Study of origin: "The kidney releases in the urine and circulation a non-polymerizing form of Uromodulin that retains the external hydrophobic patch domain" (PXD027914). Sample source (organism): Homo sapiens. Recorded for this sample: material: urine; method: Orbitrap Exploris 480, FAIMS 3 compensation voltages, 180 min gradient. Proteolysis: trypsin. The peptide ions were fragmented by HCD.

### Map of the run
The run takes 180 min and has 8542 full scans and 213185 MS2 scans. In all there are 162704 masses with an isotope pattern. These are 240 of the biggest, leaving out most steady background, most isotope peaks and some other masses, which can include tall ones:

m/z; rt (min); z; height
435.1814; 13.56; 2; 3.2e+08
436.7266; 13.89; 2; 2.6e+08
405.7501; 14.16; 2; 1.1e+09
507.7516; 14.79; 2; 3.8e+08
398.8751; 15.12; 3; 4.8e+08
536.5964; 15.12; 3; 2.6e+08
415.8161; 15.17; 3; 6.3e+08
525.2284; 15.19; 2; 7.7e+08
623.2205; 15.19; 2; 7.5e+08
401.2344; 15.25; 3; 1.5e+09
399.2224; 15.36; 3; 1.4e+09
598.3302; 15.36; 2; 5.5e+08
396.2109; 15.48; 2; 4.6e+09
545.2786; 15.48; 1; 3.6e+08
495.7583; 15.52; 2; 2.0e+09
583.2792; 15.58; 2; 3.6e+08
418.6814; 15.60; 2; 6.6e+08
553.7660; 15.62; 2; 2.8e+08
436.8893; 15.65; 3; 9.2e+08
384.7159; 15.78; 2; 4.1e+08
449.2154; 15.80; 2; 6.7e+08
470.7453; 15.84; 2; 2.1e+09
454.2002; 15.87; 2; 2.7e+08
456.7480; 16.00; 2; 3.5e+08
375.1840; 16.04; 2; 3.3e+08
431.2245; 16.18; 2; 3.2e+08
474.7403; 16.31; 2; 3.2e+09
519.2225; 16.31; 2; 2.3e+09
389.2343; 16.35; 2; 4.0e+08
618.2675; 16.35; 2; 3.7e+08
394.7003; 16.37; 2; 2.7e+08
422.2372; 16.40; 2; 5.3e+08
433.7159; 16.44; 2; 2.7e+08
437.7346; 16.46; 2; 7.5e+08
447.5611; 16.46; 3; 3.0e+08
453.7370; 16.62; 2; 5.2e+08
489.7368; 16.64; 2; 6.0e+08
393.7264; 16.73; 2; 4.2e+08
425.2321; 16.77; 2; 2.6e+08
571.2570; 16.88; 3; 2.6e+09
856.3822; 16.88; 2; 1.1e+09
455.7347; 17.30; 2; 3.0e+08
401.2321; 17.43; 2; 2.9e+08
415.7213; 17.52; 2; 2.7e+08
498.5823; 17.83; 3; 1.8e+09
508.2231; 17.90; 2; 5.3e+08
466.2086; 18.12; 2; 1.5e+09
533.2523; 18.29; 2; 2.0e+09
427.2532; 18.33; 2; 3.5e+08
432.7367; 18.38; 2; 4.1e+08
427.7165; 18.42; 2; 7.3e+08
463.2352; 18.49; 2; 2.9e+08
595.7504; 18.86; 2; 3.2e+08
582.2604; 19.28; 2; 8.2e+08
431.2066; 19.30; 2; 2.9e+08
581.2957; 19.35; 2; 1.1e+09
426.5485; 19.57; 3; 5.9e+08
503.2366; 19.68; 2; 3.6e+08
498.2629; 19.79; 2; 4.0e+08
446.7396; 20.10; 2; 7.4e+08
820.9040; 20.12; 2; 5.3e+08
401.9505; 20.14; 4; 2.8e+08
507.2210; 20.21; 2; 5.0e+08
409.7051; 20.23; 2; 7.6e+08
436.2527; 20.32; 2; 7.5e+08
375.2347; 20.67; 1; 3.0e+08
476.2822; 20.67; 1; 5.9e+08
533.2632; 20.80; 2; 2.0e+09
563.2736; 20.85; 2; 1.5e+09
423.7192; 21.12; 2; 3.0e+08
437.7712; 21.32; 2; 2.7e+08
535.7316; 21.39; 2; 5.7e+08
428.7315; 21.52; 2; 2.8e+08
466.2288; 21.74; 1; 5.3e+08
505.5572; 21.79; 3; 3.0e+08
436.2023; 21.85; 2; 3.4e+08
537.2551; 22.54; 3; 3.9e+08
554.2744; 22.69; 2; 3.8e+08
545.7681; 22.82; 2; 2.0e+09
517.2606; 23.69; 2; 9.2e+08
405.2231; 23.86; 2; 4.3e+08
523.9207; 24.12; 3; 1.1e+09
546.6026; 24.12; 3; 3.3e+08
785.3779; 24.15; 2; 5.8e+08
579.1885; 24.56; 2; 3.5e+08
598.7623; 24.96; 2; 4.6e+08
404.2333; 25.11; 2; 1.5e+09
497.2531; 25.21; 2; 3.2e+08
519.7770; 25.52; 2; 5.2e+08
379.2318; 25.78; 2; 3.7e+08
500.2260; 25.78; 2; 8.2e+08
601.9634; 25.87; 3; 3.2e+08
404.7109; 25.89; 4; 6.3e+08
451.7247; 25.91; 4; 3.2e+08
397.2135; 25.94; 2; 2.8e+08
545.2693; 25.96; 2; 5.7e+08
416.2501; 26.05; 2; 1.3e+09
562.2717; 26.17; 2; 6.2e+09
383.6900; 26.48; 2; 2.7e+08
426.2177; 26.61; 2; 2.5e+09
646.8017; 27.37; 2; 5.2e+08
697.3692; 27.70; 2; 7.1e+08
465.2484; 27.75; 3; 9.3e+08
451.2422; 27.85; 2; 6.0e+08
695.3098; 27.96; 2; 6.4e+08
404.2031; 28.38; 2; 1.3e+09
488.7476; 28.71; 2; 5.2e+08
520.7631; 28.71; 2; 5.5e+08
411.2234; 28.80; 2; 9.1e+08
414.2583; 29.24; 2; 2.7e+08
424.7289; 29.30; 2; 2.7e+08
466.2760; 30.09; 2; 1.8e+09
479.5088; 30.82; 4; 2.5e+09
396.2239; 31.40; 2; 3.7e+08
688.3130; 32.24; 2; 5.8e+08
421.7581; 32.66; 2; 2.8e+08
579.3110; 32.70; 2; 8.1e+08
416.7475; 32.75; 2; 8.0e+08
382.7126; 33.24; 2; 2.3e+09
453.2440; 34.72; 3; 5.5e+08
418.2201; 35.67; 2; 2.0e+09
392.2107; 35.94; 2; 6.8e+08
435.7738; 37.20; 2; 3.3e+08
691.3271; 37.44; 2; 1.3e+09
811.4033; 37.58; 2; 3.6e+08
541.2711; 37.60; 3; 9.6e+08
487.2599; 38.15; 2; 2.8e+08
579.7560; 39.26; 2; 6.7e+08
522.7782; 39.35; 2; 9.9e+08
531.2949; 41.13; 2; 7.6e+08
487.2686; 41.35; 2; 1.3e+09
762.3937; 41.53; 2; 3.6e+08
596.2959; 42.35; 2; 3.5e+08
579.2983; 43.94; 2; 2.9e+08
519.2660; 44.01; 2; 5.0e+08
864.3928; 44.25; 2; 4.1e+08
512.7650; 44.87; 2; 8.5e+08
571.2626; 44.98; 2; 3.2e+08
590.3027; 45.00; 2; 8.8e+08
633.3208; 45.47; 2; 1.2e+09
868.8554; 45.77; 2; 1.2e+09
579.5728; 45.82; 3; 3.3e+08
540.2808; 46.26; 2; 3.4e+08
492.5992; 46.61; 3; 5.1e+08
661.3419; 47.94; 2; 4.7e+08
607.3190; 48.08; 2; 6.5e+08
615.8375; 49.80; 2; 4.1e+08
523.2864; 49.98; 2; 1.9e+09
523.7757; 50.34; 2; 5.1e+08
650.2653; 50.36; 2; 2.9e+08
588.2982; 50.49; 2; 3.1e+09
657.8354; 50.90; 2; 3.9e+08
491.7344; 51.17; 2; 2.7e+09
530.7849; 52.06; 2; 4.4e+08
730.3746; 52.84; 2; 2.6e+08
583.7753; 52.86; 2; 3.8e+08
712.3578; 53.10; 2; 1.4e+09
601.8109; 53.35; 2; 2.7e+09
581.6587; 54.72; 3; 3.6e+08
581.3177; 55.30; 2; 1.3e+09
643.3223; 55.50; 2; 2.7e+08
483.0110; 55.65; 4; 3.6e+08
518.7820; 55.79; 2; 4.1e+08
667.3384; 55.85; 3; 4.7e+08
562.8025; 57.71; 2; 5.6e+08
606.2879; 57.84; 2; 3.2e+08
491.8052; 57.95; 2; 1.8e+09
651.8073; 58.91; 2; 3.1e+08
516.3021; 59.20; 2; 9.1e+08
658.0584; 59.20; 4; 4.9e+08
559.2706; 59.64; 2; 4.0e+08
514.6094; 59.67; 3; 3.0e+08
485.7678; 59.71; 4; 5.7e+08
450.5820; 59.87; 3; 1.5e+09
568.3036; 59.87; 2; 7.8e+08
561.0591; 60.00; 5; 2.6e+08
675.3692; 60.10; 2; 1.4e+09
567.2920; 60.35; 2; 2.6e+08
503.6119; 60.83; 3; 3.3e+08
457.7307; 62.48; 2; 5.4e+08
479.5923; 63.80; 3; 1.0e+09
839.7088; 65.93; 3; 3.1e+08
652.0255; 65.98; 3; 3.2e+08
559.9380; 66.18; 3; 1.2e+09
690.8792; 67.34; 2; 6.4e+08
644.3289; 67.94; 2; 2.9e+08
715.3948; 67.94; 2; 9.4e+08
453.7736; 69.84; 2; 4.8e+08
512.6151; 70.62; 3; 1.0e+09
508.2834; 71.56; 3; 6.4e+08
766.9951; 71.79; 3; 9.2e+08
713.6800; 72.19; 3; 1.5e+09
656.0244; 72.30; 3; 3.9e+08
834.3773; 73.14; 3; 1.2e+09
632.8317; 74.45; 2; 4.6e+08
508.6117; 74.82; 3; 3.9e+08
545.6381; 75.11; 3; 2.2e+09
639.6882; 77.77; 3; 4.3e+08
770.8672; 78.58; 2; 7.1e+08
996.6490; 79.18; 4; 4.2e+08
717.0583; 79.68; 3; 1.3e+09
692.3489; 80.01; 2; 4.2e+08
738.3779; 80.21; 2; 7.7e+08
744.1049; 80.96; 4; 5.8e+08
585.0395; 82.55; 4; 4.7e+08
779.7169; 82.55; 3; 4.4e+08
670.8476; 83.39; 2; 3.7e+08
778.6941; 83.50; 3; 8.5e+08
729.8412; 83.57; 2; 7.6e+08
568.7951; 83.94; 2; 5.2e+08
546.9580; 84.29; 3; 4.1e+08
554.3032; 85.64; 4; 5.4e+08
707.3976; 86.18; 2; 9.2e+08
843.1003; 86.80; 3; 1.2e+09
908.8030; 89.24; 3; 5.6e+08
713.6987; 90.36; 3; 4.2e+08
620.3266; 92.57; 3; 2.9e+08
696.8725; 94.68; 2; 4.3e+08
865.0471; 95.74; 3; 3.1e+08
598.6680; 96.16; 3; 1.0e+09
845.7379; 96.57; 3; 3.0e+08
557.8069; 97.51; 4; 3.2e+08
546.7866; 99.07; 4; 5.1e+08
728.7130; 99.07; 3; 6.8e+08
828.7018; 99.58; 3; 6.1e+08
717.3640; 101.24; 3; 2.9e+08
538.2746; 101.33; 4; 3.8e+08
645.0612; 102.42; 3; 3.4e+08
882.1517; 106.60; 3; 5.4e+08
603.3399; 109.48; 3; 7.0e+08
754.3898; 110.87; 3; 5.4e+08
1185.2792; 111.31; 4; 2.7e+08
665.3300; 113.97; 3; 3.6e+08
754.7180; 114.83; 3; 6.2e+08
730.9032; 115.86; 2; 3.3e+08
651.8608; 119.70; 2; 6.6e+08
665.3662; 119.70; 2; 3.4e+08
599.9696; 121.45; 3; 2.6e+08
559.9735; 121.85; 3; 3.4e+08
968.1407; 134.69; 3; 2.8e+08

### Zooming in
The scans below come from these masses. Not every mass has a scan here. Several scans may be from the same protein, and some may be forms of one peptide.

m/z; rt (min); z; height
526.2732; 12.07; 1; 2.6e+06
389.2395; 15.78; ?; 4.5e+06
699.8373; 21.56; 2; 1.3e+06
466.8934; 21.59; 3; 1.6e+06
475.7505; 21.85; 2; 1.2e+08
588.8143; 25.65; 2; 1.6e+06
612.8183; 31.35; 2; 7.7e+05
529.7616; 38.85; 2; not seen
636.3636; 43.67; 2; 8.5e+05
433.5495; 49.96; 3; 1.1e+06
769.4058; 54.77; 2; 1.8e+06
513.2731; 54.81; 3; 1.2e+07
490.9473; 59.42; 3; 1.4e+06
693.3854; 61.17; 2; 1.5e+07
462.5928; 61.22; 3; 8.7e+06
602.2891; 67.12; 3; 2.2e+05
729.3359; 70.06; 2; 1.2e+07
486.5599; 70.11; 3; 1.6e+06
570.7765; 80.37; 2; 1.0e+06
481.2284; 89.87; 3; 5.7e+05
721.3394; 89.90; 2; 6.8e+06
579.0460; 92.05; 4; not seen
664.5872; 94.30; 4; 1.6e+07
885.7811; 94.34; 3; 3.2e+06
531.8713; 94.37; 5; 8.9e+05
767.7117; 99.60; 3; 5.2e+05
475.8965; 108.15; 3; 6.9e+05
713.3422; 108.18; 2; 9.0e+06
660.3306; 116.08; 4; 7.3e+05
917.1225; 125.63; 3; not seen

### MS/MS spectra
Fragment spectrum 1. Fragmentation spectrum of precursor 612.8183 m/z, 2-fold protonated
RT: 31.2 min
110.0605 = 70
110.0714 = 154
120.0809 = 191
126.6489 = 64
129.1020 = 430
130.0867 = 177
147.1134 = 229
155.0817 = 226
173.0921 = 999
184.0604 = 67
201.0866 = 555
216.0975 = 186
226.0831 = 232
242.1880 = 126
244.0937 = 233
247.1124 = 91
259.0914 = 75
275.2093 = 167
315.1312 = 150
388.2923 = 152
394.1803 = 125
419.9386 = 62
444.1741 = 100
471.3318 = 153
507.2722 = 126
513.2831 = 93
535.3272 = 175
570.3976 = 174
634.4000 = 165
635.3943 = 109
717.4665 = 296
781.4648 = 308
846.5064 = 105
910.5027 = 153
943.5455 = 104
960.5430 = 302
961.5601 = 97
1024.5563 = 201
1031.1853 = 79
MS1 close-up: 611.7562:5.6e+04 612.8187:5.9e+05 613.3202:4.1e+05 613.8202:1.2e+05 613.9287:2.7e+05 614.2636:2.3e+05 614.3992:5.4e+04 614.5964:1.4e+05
Proposed peptides:
1. AENEFVM[Oxidation]LKK | 99%
Protein: Keratin, type II cytoskeletal 5 (KRT5, P13647) (or a close relative), a common contaminant
Identified fragments:
120.0809: immonium F
129.1020: y1-18
130.0867: y1-17
147.1134: y1
173.0921: a2
201.0866: b2
216.0975: int(EN-28)
226.0831: int(EN-18)
242.1880: int(LK)
244.0937: int(EN)
247.1124: int(VM[Oxidation])
275.2093: y2
315.1312: b3
388.2923: y3
394.1803: int(FVM[Oxidation])
444.1741: b4
471.3318: y4-64
535.3272: y4
570.3976: y5-64
634.4000: y5
717.4665: y6-64
781.4648: y6
846.5064: y7-64
910.5027: y7
1024.5563: y8

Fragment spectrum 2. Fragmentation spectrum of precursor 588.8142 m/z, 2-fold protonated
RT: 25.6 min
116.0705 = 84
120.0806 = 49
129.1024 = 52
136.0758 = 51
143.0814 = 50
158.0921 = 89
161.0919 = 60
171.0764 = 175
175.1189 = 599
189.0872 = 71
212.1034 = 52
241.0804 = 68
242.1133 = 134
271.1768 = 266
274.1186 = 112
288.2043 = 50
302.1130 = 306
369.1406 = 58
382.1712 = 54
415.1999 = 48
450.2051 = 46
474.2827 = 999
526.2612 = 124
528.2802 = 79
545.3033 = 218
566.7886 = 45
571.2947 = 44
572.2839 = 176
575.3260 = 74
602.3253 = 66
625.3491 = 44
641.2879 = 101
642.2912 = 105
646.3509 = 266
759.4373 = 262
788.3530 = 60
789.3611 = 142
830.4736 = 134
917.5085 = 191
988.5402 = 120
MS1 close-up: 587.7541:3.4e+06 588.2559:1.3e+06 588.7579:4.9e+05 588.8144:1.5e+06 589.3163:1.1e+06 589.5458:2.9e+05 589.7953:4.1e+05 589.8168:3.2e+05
Proposed peptides:
1. STASAITPSVSR | 99%
Protein: Keratin, type II cytoskeletal 5 (KRT5, P13647) (or a close relative), a common contaminant
Identified fragments:
158.0921: y1-17
161.0919: a2
171.0764: b2-18
175.1189: y1
189.0872: b2
242.1133: b3-18
528.2802: y5-17
545.3033: y5
646.3509: y6
759.4373: y7
830.4736: y8
917.5085: y9
988.5402: y10

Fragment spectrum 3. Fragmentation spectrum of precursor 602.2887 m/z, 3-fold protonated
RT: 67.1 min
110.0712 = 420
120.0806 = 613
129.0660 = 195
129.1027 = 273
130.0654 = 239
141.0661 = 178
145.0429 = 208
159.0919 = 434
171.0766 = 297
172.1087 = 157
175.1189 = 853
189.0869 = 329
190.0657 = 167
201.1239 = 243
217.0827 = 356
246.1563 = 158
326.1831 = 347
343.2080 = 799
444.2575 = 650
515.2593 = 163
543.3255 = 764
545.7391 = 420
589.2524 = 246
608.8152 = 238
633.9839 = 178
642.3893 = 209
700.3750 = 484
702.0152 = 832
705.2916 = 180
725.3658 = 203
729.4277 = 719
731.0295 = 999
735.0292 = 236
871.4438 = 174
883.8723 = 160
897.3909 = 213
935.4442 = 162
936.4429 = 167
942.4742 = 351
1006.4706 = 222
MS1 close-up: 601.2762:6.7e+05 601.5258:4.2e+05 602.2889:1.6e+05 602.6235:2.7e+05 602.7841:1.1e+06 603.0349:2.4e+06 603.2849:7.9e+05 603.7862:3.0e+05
Proposed peptides:
1. TDLGDSPLAFEHVM[Oxidation]TR | 90%
Protein: Sortilin-related receptor (SORL1, Q92673)
Identified fragments:
110.0712: immonium H
120.0806: immonium F
175.1189: y1
189.0869: a2
217.0827: b2
589.2524: b6
608.8152: y10^2+
871.4438: y7-64
935.4442: y7
936.4429: y7 M+1
1006.4706: y8

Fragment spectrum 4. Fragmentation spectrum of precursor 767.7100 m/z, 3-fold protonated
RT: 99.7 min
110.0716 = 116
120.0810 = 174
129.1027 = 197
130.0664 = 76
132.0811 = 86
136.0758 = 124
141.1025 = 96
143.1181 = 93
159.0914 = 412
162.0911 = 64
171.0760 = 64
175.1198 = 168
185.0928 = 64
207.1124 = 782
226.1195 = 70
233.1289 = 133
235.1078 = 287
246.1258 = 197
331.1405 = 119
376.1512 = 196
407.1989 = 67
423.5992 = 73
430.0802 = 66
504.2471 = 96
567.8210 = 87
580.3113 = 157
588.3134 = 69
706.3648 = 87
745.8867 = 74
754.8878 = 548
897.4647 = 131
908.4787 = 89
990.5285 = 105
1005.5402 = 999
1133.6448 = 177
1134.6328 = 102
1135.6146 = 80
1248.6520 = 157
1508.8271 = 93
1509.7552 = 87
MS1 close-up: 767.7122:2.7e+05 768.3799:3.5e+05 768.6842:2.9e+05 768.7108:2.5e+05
Proposed peptides:
1. SFSWGIDPYDKPNTIYIER | 99%
Protein: Sortilin-related receptor (SORL1, Q92673)
Identified fragments:
120.0810: immonium F
136.0758: immonium Y
159.0914: immonium W
175.1198: y1
207.1124: a2
235.1078: b2
331.1405: int(SWG)
376.1512: int(DPY)
504.2471: int(PYDK)
580.3113: y4
706.3648: y11^2+
745.8867: y12-18^2+
754.8878: y12^2+
897.4647: y15^2+
908.4787: y7
1005.5402: y8
1133.6448: y9
1248.6520: y10

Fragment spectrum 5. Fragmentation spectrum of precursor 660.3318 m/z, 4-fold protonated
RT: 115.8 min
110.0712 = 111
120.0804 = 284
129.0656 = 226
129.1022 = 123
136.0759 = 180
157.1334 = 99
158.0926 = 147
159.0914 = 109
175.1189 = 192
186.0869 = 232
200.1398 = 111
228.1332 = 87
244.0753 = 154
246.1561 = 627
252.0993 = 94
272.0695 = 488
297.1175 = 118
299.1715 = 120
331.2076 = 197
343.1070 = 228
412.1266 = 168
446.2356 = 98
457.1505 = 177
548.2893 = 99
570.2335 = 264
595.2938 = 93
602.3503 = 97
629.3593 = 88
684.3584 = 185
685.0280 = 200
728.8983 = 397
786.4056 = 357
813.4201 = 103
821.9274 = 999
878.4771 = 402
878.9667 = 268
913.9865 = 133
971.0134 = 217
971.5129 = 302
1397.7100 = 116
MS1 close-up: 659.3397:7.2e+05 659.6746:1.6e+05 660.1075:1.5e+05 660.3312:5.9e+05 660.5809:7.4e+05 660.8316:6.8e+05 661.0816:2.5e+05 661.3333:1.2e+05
Proposed peptides:
1. [Gln->pyro-Glu]-QC[Carbamidomethyl]ANLQNAIADAEQRGELALKDAR | 99%
Protein: Keratin, type II cytoskeletal 5 (KRT5, P13647) (or a close relative), a common contaminant
Identified fragments:
158.0926: y1-17
175.1189: y1
186.0869: int(AN)
200.1398: int(NL-28)
228.1332: int(NL)
244.0753: a2
246.1561: y2
272.0695: b2
299.1715: int(ANL)
343.1070: b3
457.1505: b4
548.2893: y15^3+
570.2335: b5
728.8983: y13^2+
786.4056: y14^2+
813.4201: y15-17^2+
821.9274: y15^2+
878.4771: y16^2+
913.9865: y17^2+
971.0134: y18^2+
971.5129: y18^2+ M+1

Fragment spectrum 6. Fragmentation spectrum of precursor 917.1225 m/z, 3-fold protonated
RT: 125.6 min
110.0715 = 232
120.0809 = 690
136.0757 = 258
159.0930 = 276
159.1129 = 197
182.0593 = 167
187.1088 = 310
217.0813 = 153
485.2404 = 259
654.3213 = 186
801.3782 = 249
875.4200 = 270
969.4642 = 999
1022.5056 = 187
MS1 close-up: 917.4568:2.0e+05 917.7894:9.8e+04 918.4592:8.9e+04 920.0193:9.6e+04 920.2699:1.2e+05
Proposed peptides:
1. SVITFDKGGTWEFLQAPAFTGYGEK | 60%
Protein: Sortilin-related receptor (SORL1, Q92673), if the peptide is right
Identified fragments:
120.0809: immonium F
136.0757: immonium Y
159.0930: immonium W
159.1129: a2
187.1088: b2
485.2404: y9^2+
654.3213: y6
801.3782: y7
969.4642: y9
1022.5056: y10-18

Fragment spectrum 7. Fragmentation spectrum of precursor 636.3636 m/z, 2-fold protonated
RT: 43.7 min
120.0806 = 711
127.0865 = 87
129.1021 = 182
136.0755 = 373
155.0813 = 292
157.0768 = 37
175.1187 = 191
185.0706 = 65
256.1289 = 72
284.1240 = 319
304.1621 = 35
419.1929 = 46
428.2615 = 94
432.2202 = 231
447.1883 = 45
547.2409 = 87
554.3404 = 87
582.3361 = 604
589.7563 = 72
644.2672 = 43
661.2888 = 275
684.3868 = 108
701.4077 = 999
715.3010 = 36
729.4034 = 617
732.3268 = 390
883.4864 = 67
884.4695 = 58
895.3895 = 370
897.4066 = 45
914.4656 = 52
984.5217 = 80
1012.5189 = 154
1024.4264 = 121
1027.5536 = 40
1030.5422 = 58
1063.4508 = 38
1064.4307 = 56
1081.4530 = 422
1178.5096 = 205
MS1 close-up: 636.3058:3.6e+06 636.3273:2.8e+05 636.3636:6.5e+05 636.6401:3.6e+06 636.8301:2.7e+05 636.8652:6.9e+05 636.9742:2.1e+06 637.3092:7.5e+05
Proposed peptides:
1. KLAELEEALQK | 55%
Protein: Keratin, type II cytoskeletal 5 (KRT5, P13647) (or a close relative), a common contaminant, if the peptide is right
Identified fragments:
129.1021: y1-18
684.3868: b6
884.4695: b8
1012.5189: y9-18
1030.5422: y9

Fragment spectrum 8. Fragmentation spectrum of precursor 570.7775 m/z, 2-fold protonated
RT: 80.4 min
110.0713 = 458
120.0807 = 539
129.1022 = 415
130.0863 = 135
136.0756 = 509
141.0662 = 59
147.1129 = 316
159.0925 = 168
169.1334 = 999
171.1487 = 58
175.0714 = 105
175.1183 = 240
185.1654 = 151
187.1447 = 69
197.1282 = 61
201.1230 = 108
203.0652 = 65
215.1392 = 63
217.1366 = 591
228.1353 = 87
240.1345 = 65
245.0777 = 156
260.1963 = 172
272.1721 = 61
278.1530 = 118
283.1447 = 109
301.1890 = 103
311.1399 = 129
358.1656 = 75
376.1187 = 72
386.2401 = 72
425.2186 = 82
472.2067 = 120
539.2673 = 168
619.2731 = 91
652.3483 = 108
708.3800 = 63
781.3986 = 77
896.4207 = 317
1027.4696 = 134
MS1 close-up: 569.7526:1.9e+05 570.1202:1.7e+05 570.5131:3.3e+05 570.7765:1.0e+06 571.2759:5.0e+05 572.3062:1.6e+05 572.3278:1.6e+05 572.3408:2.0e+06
Proposed peptides:
1. LMDEINFMK | 99%
Protein: Keratin, type II cytoskeletal 5 (KRT5, P13647) (or a close relative), a common contaminant
Identified fragments:
120.0807: immonium F
129.1022: y1-18
130.0863: y1-17
147.1129: y1
217.1366: a2
278.1530: y2
376.1187: int(MDE)
425.2186: y3
472.2067: int(DEIN)
539.2673: y4
652.3483: y5
781.3986: y6
896.4207: y7
1027.4696: y8

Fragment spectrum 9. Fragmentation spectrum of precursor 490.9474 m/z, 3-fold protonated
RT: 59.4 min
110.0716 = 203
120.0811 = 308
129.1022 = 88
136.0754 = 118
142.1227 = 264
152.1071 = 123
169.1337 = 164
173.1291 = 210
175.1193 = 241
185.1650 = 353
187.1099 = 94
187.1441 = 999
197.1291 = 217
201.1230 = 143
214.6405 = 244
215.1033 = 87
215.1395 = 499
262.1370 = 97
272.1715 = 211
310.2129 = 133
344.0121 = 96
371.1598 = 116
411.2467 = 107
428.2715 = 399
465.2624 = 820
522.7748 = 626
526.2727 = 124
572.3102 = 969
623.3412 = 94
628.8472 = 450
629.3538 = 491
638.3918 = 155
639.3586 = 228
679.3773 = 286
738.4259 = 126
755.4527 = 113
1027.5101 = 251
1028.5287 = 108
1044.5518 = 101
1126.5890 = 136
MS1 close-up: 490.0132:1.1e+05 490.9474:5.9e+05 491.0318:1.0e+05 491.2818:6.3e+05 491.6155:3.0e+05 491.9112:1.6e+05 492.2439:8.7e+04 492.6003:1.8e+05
Proposed peptides:
1. LTIVN[Deamidated]SSVLDRPR | 99%
Protein: Sortilin-related receptor (SORL1, Q92673)
Identified fragments:
175.1193: y1
187.1099: int(SV)
187.1441: a2
197.1291: b2-18
214.6405: y3^2+
215.1033: int(VN[Deamidated])
215.1395: b2
272.1715: y2
310.2129: b3-18
411.2467: y3-17
428.2715: y3
465.2624: y8^2+
522.7748: y9^2+
526.2727: y4-17
572.3102: y10^2+
628.8472: y11^2+
629.3538: b6
639.3586: y5-17
679.3773: y12^2+
738.4259: y6-17
755.4527: y6
1027.5101: y9-17
1044.5518: y9
1126.5890: y10-17

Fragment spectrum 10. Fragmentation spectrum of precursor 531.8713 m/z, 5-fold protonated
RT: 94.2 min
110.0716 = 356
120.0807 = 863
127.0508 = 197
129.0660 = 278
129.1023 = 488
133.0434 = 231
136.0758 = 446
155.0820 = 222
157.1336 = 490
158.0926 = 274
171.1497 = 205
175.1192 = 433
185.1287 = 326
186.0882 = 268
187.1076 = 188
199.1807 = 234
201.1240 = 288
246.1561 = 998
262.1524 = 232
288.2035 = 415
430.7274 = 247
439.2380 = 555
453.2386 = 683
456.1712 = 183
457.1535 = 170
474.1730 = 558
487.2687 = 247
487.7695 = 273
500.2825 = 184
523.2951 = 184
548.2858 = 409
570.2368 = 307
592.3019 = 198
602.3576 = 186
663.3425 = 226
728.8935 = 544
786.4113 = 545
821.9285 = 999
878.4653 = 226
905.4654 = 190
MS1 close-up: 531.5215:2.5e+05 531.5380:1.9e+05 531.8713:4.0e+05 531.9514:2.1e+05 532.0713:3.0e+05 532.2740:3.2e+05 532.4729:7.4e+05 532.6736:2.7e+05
Relative to scan 5, this peptide measures about 17.02 Da heavier. The peaks in common include that scan's y1, y2, y13^2+, y14^2+, y15^2+, y15^3+ and y16^2+. Moved by the same mass: that scan's b4 to 474.1730.
Proposed peptides:
1. QC[Carbamidomethyl]ANLQNAIADAEQRGELALKDAR | 90%
Protein: Keratin, type II cytoskeletal 5 (KRT5, P13647) (or a close relative), a common contaminant
Identified fragments:
133.0434: immonium C(cam)
157.1336: int(AI-28)
158.0926: y1-17
175.1192: y1
185.1287: int(AI)
186.0882: int(AN)
246.1561: y2
456.1712: b4-18
457.1535: b4-17
474.1730: b4
548.2858: y15^3+
570.2368: b5-17
602.3576: y5
728.8935: y13^2+
786.4113: y14^2+
821.9285: y15^2+
878.4653: y16^2+
905.4654: y17-17^2+

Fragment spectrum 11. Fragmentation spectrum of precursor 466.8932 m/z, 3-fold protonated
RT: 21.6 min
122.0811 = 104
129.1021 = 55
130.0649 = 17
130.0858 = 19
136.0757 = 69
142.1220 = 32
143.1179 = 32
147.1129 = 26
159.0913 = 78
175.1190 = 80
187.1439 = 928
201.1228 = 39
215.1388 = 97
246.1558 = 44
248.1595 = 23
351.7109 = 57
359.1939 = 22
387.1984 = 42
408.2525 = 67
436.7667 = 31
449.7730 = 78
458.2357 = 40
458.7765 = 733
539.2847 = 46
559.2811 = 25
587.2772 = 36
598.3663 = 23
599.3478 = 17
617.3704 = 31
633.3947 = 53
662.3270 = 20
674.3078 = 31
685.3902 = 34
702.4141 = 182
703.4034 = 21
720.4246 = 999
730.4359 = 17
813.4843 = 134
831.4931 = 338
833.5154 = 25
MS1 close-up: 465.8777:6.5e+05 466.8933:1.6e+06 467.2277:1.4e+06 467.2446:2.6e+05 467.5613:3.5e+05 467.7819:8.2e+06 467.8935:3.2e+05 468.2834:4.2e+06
Proposed peptides:
1. RTEAESWYQTK | 90%
Protein: Keratin, type II cytoskeletal 5 (KRT5, P13647) (or a close relative), a common contaminant
Identified fragments:
129.1021: y1-18
130.0858: y1-17
136.0757: immonium Y
147.1129: y1
159.0913: immonium W
248.1595: y2
359.1939: y3-17
387.1984: b3
458.2357: b4
539.2847: y4
559.2811: a5
587.2772: b5
674.3078: b6

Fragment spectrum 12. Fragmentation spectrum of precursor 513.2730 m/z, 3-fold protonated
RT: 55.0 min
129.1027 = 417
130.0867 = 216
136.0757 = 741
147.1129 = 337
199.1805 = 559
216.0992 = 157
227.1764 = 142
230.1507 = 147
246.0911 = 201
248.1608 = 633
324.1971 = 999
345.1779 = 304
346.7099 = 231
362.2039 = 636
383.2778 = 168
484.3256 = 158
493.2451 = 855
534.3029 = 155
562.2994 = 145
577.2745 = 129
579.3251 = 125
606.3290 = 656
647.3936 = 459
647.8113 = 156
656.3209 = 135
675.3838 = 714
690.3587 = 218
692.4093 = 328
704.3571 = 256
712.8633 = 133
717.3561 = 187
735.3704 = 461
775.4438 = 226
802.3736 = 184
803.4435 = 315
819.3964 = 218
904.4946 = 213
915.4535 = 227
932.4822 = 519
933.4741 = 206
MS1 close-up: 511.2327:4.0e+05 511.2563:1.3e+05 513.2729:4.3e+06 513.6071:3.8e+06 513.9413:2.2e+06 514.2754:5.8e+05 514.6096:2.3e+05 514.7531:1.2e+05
Proposed peptides:
1. LLREYQELMNTK | 99%
Protein: Keratin, type II cytoskeletal 5 (KRT5, P13647) (or a close relative), a common contaminant
Identified fragments:
129.1027: y1-18
130.0867: y1-17
136.0757: immonium Y
147.1129: y1
199.1805: a2
216.0992: int(NT)
227.1764: b2
230.1507: y2-18
246.0911: int(MN)
248.1608: y2
345.1779: y3-17
362.2039: y3
383.2778: b3
493.2451: y4
562.2994: int(LREY)
577.2745: int(REYQ)
606.3290: y5
647.8113: y10-17^2+
656.3209: y10^2+
675.3838: b5
704.3571: y11-17^2+
712.8633: y11^2+
717.3561: y6-18
735.3704: y6
775.4438: a6
803.4435: b6
904.4946: a7
915.4535: b7-17
932.4822: b7

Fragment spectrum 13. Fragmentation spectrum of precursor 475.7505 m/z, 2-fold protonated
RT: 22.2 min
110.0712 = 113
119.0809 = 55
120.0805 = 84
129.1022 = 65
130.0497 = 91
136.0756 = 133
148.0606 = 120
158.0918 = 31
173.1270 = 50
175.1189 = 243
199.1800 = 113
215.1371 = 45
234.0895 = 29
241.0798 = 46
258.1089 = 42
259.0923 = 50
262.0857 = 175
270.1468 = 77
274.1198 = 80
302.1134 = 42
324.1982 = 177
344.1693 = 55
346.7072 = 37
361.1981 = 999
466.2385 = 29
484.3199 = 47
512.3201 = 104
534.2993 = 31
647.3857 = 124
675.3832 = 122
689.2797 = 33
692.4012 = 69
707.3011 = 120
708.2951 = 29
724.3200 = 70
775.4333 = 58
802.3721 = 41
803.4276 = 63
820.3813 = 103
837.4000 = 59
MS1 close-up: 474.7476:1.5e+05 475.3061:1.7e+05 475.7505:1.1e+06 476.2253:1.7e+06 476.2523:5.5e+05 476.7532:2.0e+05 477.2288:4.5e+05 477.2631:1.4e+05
Proposed peptides:
1. LLREYQE | 50%
2. LIREYQE | 50%
Protein: Keratin, type II cytoskeletal 5 (KRT5, P13647) (or a close relative), a common contaminant
Identified fragments for the leading candidate:
130.0497: y1-18
136.0756: immonium Y
148.0606: y1
199.1800: a2
258.1089: y2-18
259.0923: y2-17
484.3199: a4
512.3201: b4
647.3857: a5
675.3832: b5
707.3011: y5-17
724.3200: y5
803.4276: b6
820.3813: y6-17
837.4000: y6

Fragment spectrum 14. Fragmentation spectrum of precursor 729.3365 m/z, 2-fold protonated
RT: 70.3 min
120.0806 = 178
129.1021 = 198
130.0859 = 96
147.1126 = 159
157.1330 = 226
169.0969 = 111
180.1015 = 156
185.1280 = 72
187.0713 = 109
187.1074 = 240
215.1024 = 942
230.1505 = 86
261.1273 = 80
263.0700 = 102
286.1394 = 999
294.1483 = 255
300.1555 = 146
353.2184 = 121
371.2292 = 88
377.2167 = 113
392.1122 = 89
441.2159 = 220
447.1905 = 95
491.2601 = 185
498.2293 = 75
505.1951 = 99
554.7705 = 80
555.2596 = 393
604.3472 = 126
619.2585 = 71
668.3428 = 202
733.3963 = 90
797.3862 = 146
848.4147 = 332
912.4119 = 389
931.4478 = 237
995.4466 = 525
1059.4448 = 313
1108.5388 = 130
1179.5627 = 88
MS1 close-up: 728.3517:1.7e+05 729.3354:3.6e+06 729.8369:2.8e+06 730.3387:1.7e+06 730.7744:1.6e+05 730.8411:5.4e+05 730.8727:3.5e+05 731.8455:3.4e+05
Proposed peptides:
1. VDALM[Oxidation]DEINFM[Oxidation]K | 99%
Protein: Keratin, type II cytoskeletal 5 (KRT5, P13647) (or a close relative), a common contaminant
Identified fragments:
120.0806: immonium F
129.1021: y1-18
130.0859: y1-17
147.1126: y1
157.1330: int(AL-28)
185.1280: int(AL)
187.0713: int(DA)
187.1074: a2
215.1024: b2
230.1505: y2-64
261.1273: int(LM[Oxidation])
263.0700: int(M[Oxidation]D)
286.1394: b3
294.1483: y2
300.1555: int(DAL)
377.2167: y3-64
392.1122: int(M[Oxidation]DE)
441.2159: y3
447.1905: int(DALM[Oxidation])
491.2601: y4-64
505.1951: int(LM[Oxidation]DE)
555.2596: y4
604.3472: y5-64
668.3428: y5
797.3862: y6
848.4147: y7-64
912.4119: y7
995.4466: y8-64
1059.4448: y8
1108.5388: y9-64
1179.5627: y10-64

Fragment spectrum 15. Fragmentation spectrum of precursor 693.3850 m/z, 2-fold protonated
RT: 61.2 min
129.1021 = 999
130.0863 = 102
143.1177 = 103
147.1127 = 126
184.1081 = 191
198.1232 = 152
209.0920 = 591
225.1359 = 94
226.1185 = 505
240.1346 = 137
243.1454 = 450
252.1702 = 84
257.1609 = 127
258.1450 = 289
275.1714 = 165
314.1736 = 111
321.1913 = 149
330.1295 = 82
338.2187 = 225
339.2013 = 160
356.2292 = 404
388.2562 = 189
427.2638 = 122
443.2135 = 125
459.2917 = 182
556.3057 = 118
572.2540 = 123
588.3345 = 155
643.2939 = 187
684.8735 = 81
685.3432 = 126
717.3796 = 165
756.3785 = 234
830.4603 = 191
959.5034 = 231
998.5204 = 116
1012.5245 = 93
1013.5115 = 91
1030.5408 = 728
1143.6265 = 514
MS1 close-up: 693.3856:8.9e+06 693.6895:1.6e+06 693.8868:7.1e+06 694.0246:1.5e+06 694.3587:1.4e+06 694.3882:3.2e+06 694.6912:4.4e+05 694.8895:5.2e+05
Proposed peptides:
1. NKLAELEEALQK | 99%
Protein: Keratin, type II cytoskeletal 5 (KRT5, P13647) (or a close relative), a common contaminant
Identified fragments:
129.1021: y1-18
130.0863: y1-17
147.1127: y1
225.1359: b2-18
226.1185: b2-17
243.1454: b2
257.1609: y2-18
258.1450: y2-17
275.1714: y2
314.1736: int(LAE)
330.1295: int(EEA)
338.2187: b3-18
339.2013: b3-17
356.2292: b3
388.2562: y3
427.2638: b4
443.2135: int(AELE)
459.2917: y4
556.3057: b5
588.3345: y5
684.8735: prec-17^2+
717.3796: y6
830.4603: y7
959.5034: y8
998.5204: b9
1012.5245: y9-18
1013.5115: y9-17
1030.5408: y9
1143.6265: y10

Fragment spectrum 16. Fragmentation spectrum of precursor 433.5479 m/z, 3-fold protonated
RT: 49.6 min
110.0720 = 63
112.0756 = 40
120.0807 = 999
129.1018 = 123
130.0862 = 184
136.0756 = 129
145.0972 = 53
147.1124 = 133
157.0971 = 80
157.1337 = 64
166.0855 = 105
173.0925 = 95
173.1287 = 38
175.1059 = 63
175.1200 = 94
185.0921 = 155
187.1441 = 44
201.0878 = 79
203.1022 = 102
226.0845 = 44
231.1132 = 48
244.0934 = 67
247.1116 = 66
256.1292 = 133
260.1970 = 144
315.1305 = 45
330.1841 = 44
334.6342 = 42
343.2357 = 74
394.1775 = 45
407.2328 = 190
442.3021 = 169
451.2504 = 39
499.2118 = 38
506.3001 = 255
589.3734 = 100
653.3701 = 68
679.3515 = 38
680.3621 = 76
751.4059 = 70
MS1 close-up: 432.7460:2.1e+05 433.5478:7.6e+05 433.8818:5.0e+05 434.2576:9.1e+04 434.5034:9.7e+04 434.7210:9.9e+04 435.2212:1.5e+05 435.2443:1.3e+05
Proposed peptides:
1. TTAENEFVM[Oxidation]LK | 99%
Protein: Keratin, type II cytoskeletal 5 (KRT5, P13647) (or a close relative), a common contaminant
Identified fragments:
120.0807: immonium F
129.1018: y1-18
130.0862: y1-17
145.0972: int(TA-28)
147.1124: y1
173.0925: int(TA)
175.1059: a2
185.0921: b2-18
201.0878: int(AE)
203.1022: b2
244.0934: int(EN)
247.1116: int(VM[Oxidation])
256.1292: b3-18
260.1970: y2
315.1305: int(AEN)
343.2357: y3-64
394.1775: int(FVM[Oxidation])
407.2328: y3
442.3021: y4-64
499.2118: b5-18
506.3001: y4
589.3734: y5-64
653.3701: y5

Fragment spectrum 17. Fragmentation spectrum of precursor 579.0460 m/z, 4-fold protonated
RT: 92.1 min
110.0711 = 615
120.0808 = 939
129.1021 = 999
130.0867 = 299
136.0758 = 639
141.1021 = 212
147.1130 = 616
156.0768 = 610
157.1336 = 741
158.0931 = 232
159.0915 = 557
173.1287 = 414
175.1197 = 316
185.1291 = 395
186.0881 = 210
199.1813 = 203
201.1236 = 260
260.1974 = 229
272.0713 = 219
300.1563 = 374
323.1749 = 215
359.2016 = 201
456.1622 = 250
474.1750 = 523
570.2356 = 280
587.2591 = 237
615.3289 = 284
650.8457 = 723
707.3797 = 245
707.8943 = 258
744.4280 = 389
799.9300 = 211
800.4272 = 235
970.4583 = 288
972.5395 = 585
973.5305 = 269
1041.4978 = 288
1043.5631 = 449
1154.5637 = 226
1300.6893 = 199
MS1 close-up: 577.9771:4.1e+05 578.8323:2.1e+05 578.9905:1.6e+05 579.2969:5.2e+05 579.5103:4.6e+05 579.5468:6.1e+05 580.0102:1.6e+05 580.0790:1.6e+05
Compared with scan 10, the neutral mass is about 342.17 Da lighter. The peaks in common include scan 10's b4. Moved by the same mass, divided by the ion's charge: scan 10's y5 to 260.1974 (y2 here), y14^2+ to 615.3289 (y11^2+ here), y15^2+ to 650.8457 (y12^2+ here).
Proposed peptides:
1. QC[Carbamidomethyl]ANLQNAIADAEQRGELALK | 90%
Protein: Keratin, type II cytoskeletal 5 (KRT5, P13647) (or a close relative), a common contaminant
Identified fragments:
129.1021: y1-18
130.0867: y1-17
147.1130: y1
260.1974: y2
272.0713: b2-17
300.1563: int(IAD)
456.1622: b4-18
474.1750: b4
570.2356: b5-17
587.2591: b5
615.3289: y11^2+
650.8457: y12^2+
799.9300: y15^2+
800.4272: y15^2+ M+1
1300.6893: y12

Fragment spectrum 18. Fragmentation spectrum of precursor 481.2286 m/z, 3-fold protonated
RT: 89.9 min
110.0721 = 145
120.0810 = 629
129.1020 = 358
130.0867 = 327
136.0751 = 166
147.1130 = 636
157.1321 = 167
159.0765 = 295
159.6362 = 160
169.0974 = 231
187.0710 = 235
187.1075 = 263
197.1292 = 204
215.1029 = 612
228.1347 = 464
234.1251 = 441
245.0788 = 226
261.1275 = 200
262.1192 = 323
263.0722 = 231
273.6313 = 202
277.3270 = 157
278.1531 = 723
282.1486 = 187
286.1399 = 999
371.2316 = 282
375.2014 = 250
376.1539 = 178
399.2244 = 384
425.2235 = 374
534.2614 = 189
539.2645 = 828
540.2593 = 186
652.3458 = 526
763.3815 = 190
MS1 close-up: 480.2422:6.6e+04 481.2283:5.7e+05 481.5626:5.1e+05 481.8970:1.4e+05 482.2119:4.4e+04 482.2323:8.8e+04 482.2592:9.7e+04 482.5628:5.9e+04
Compared with scan 14, the neutral mass is about 15.99 Da lighter. Recurring here: scan 14's b2, b3 and y1. Moved by the same mass: that scan's y2 to 278.1531, y3 to 425.2235, y4 to 539.2645, y5 to 652.3458.
Proposed peptides:
1. VDALM[Oxidation]DEINFMK | 99%
Protein: Keratin, type II cytoskeletal 5 (KRT5, P13647) (or a close relative), a common contaminant
Identified fragments:
120.0810: immonium F
129.1020: y1-18
130.0867: y1-17
147.1130: y1
159.0765: int(DA-28)
187.0710: int(DA)
187.1075: a2
215.1029: b2
228.1347: int(IN)
234.1251: int(NF-28)
245.0788: int(DE)
261.1275: y2-17
262.1192: int(NF)
263.0722: int(M[Oxidation]D)
278.1531: y2
286.1399: b3
371.2316: a4
375.2014: int(INF)
376.1539: int(LM[Oxidation]D)
399.2244: b4
425.2235: y3
539.2645: y4
652.3458: y5
763.3815: y6-18

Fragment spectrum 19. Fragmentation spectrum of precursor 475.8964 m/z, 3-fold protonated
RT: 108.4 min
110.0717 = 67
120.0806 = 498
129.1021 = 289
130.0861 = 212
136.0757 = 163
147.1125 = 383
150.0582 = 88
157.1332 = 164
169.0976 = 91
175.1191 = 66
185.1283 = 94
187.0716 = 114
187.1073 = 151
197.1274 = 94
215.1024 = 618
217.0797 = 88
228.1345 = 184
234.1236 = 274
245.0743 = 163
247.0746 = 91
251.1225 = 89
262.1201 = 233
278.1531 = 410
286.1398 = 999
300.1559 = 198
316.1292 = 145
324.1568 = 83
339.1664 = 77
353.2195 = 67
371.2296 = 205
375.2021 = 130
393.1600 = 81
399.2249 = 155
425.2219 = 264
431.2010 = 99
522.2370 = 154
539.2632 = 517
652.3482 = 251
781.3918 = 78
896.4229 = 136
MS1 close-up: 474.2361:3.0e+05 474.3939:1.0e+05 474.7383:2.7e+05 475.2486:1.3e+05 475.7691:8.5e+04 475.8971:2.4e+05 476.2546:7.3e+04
Against scan 18, this peptide measures about 16.00 Da lighter. The peaks in common include that scan's b2, b3, b4, y1, y2, y3, y4 and y5.
Proposed peptides:
1. VDALMDEINFMK | 99%
Protein: Keratin, type II cytoskeletal 5 (KRT5, P13647) (or a close relative), a common contaminant
Identified fragments:
120.0806: immonium F
129.1021: y1-18
130.0861: y1-17
147.1125: y1
157.1332: int(AL-28)
185.1283: int(AL)
187.0716: int(DA)
187.1073: a2
215.1024: b2
228.1345: int(IN)
234.1236: int(NF-28)
247.0746: int(MD)
262.1201: int(NF)
278.1531: y2
286.1398: b3
300.1559: int(DAL)
371.2296: a4
375.2021: int(INF)
393.1600: int(NFM)
399.2249: b4
425.2219: y3
522.2370: y4-17
539.2632: y4
652.3482: y5
781.3918: y6
896.4229: y7

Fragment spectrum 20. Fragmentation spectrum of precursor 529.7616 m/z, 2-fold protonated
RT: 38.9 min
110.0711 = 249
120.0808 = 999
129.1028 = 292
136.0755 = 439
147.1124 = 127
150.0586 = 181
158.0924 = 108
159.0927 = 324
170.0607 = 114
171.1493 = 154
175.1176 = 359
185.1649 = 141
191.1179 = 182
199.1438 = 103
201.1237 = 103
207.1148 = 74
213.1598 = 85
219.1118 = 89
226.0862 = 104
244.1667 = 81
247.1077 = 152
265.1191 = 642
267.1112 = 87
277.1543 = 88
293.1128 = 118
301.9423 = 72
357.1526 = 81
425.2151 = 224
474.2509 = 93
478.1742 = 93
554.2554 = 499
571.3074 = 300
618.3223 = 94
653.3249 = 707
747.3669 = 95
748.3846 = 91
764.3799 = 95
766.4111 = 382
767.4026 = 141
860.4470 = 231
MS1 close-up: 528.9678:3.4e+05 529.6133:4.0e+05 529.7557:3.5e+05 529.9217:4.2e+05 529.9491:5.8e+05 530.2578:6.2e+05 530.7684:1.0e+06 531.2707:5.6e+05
Proposed peptides:
1. EYIVEYSR | 90%
Protein: Sortilin-related receptor (SORL1, Q92673)
Identified fragments:
136.0755: immonium Y
158.0924: y1-17
175.1176: y1
185.1649: int(IV-28)
213.1598: int(IV)
265.1191: a2
277.1543: int(YI)
293.1128: b2
425.2151: y3
554.2554: y4
653.3249: y5
766.4111: y6

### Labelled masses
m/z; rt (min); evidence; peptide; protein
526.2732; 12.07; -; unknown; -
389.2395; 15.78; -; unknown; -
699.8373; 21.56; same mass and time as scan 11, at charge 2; RTEAESWYQTK; KRT5 (or a close relative), a contaminant
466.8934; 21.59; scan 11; RTEAESWYQTK; KRT5 (or a close relative), a contaminant
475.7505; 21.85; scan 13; LLREYQE (I or L uncertain); KRT5 (or a close relative), a contaminant
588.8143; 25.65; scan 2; STASAITPSVSR; KRT5 (or a close relative), a contaminant
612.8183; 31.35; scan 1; AENEFVM[Oxidation]LKK; KRT5 (or a close relative), a contaminant
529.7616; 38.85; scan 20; EYIVEYSR; SORL1
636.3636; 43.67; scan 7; KLAELEEALQK (uncertain); KRT5 (or a close relative), a contaminant, if the peptide is right
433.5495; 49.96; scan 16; TTAENEFVM[Oxidation]LK; KRT5 (or a close relative), a contaminant
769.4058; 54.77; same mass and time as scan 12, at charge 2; LLREYQELMNTK; KRT5 (or a close relative), a contaminant
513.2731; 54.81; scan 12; LLREYQELMNTK; KRT5 (or a close relative), a contaminant
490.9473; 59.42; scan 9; LTIVN[Deamidated]SSVLDRPR; SORL1
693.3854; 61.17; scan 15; NKLAELEEALQK; KRT5 (or a close relative), a contaminant
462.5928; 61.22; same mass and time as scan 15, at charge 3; NKLAELEEALQK; KRT5 (or a close relative), a contaminant
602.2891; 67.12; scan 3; TDLGDSPLAFEHVM[Oxidation]TR; SORL1
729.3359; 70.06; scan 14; VDALM[Oxidation]DEINFM[Oxidation]K; KRT5 (or a close relative), a contaminant
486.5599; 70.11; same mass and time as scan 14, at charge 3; VDALM[Oxidation]DEINFM[Oxidation]K; KRT5 (or a close relative), a contaminant
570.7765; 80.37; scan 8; LMDEINFMK; KRT5 (or a close relative), a contaminant
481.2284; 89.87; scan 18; VDALM[Oxidation]DEINFMK; KRT5 (or a close relative), a contaminant
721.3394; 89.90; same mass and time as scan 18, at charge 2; VDALM[Oxidation]DEINFMK; KRT5 (or a close relative), a contaminant
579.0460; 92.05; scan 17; QC[Carbamidomethyl]ANLQNAIADAEQRGELALK; KRT5 (or a close relative), a contaminant
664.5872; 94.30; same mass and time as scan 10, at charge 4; QC[Carbamidomethyl]ANLQNAIADAEQRGELALKDAR; KRT5 (or a close relative), a contaminant
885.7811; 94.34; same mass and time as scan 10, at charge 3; QC[Carbamidomethyl]ANLQNAIADAEQRGELALKDAR; KRT5 (or a close relative), a contaminant
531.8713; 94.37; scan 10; QC[Carbamidomethyl]ANLQNAIADAEQRGELALKDAR; KRT5 (or a close relative), a contaminant
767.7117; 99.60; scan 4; SFSWGIDPYDKPNTIYIER; SORL1
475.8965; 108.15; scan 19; VDALMDEINFMK; KRT5 (or a close relative), a contaminant
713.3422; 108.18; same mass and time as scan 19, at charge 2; VDALMDEINFMK; KRT5 (or a close relative), a contaminant
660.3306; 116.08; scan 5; [Gln->pyro-Glu]-QC[Carbamidomethyl]ANLQNAIADAEQRGELALKDAR; KRT5 (or a close relative), a contaminant
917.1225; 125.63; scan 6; SVITFDKGGTWEFLQAPAFTGYGEK (uncertain); SORL1, if the peptide is right

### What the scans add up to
- Scans 1, 2, 5, 8, 10, 11, 12, 13, 14, 15, 16, 17, 18 and 19: 11 peptides of Keratin, type II cytoskeletal 5 (KRT5, P13647), a common contaminant. These scans cover residues 18-29, 266-277, 293-304, 354-364, 406-441 and 449-460 of its 590 residues. 1 of the peptides could also come from a close relative. Scan 7 may belong here too.
- Scans 3, 4, 9 and 20: 4 peptides of Sortilin-related receptor (SORL1, Q92673). These scans cover residues 250-268, 867-879, 1685-1692 and 1824-1839 of its 2214 residues. Scan 6 may belong here too.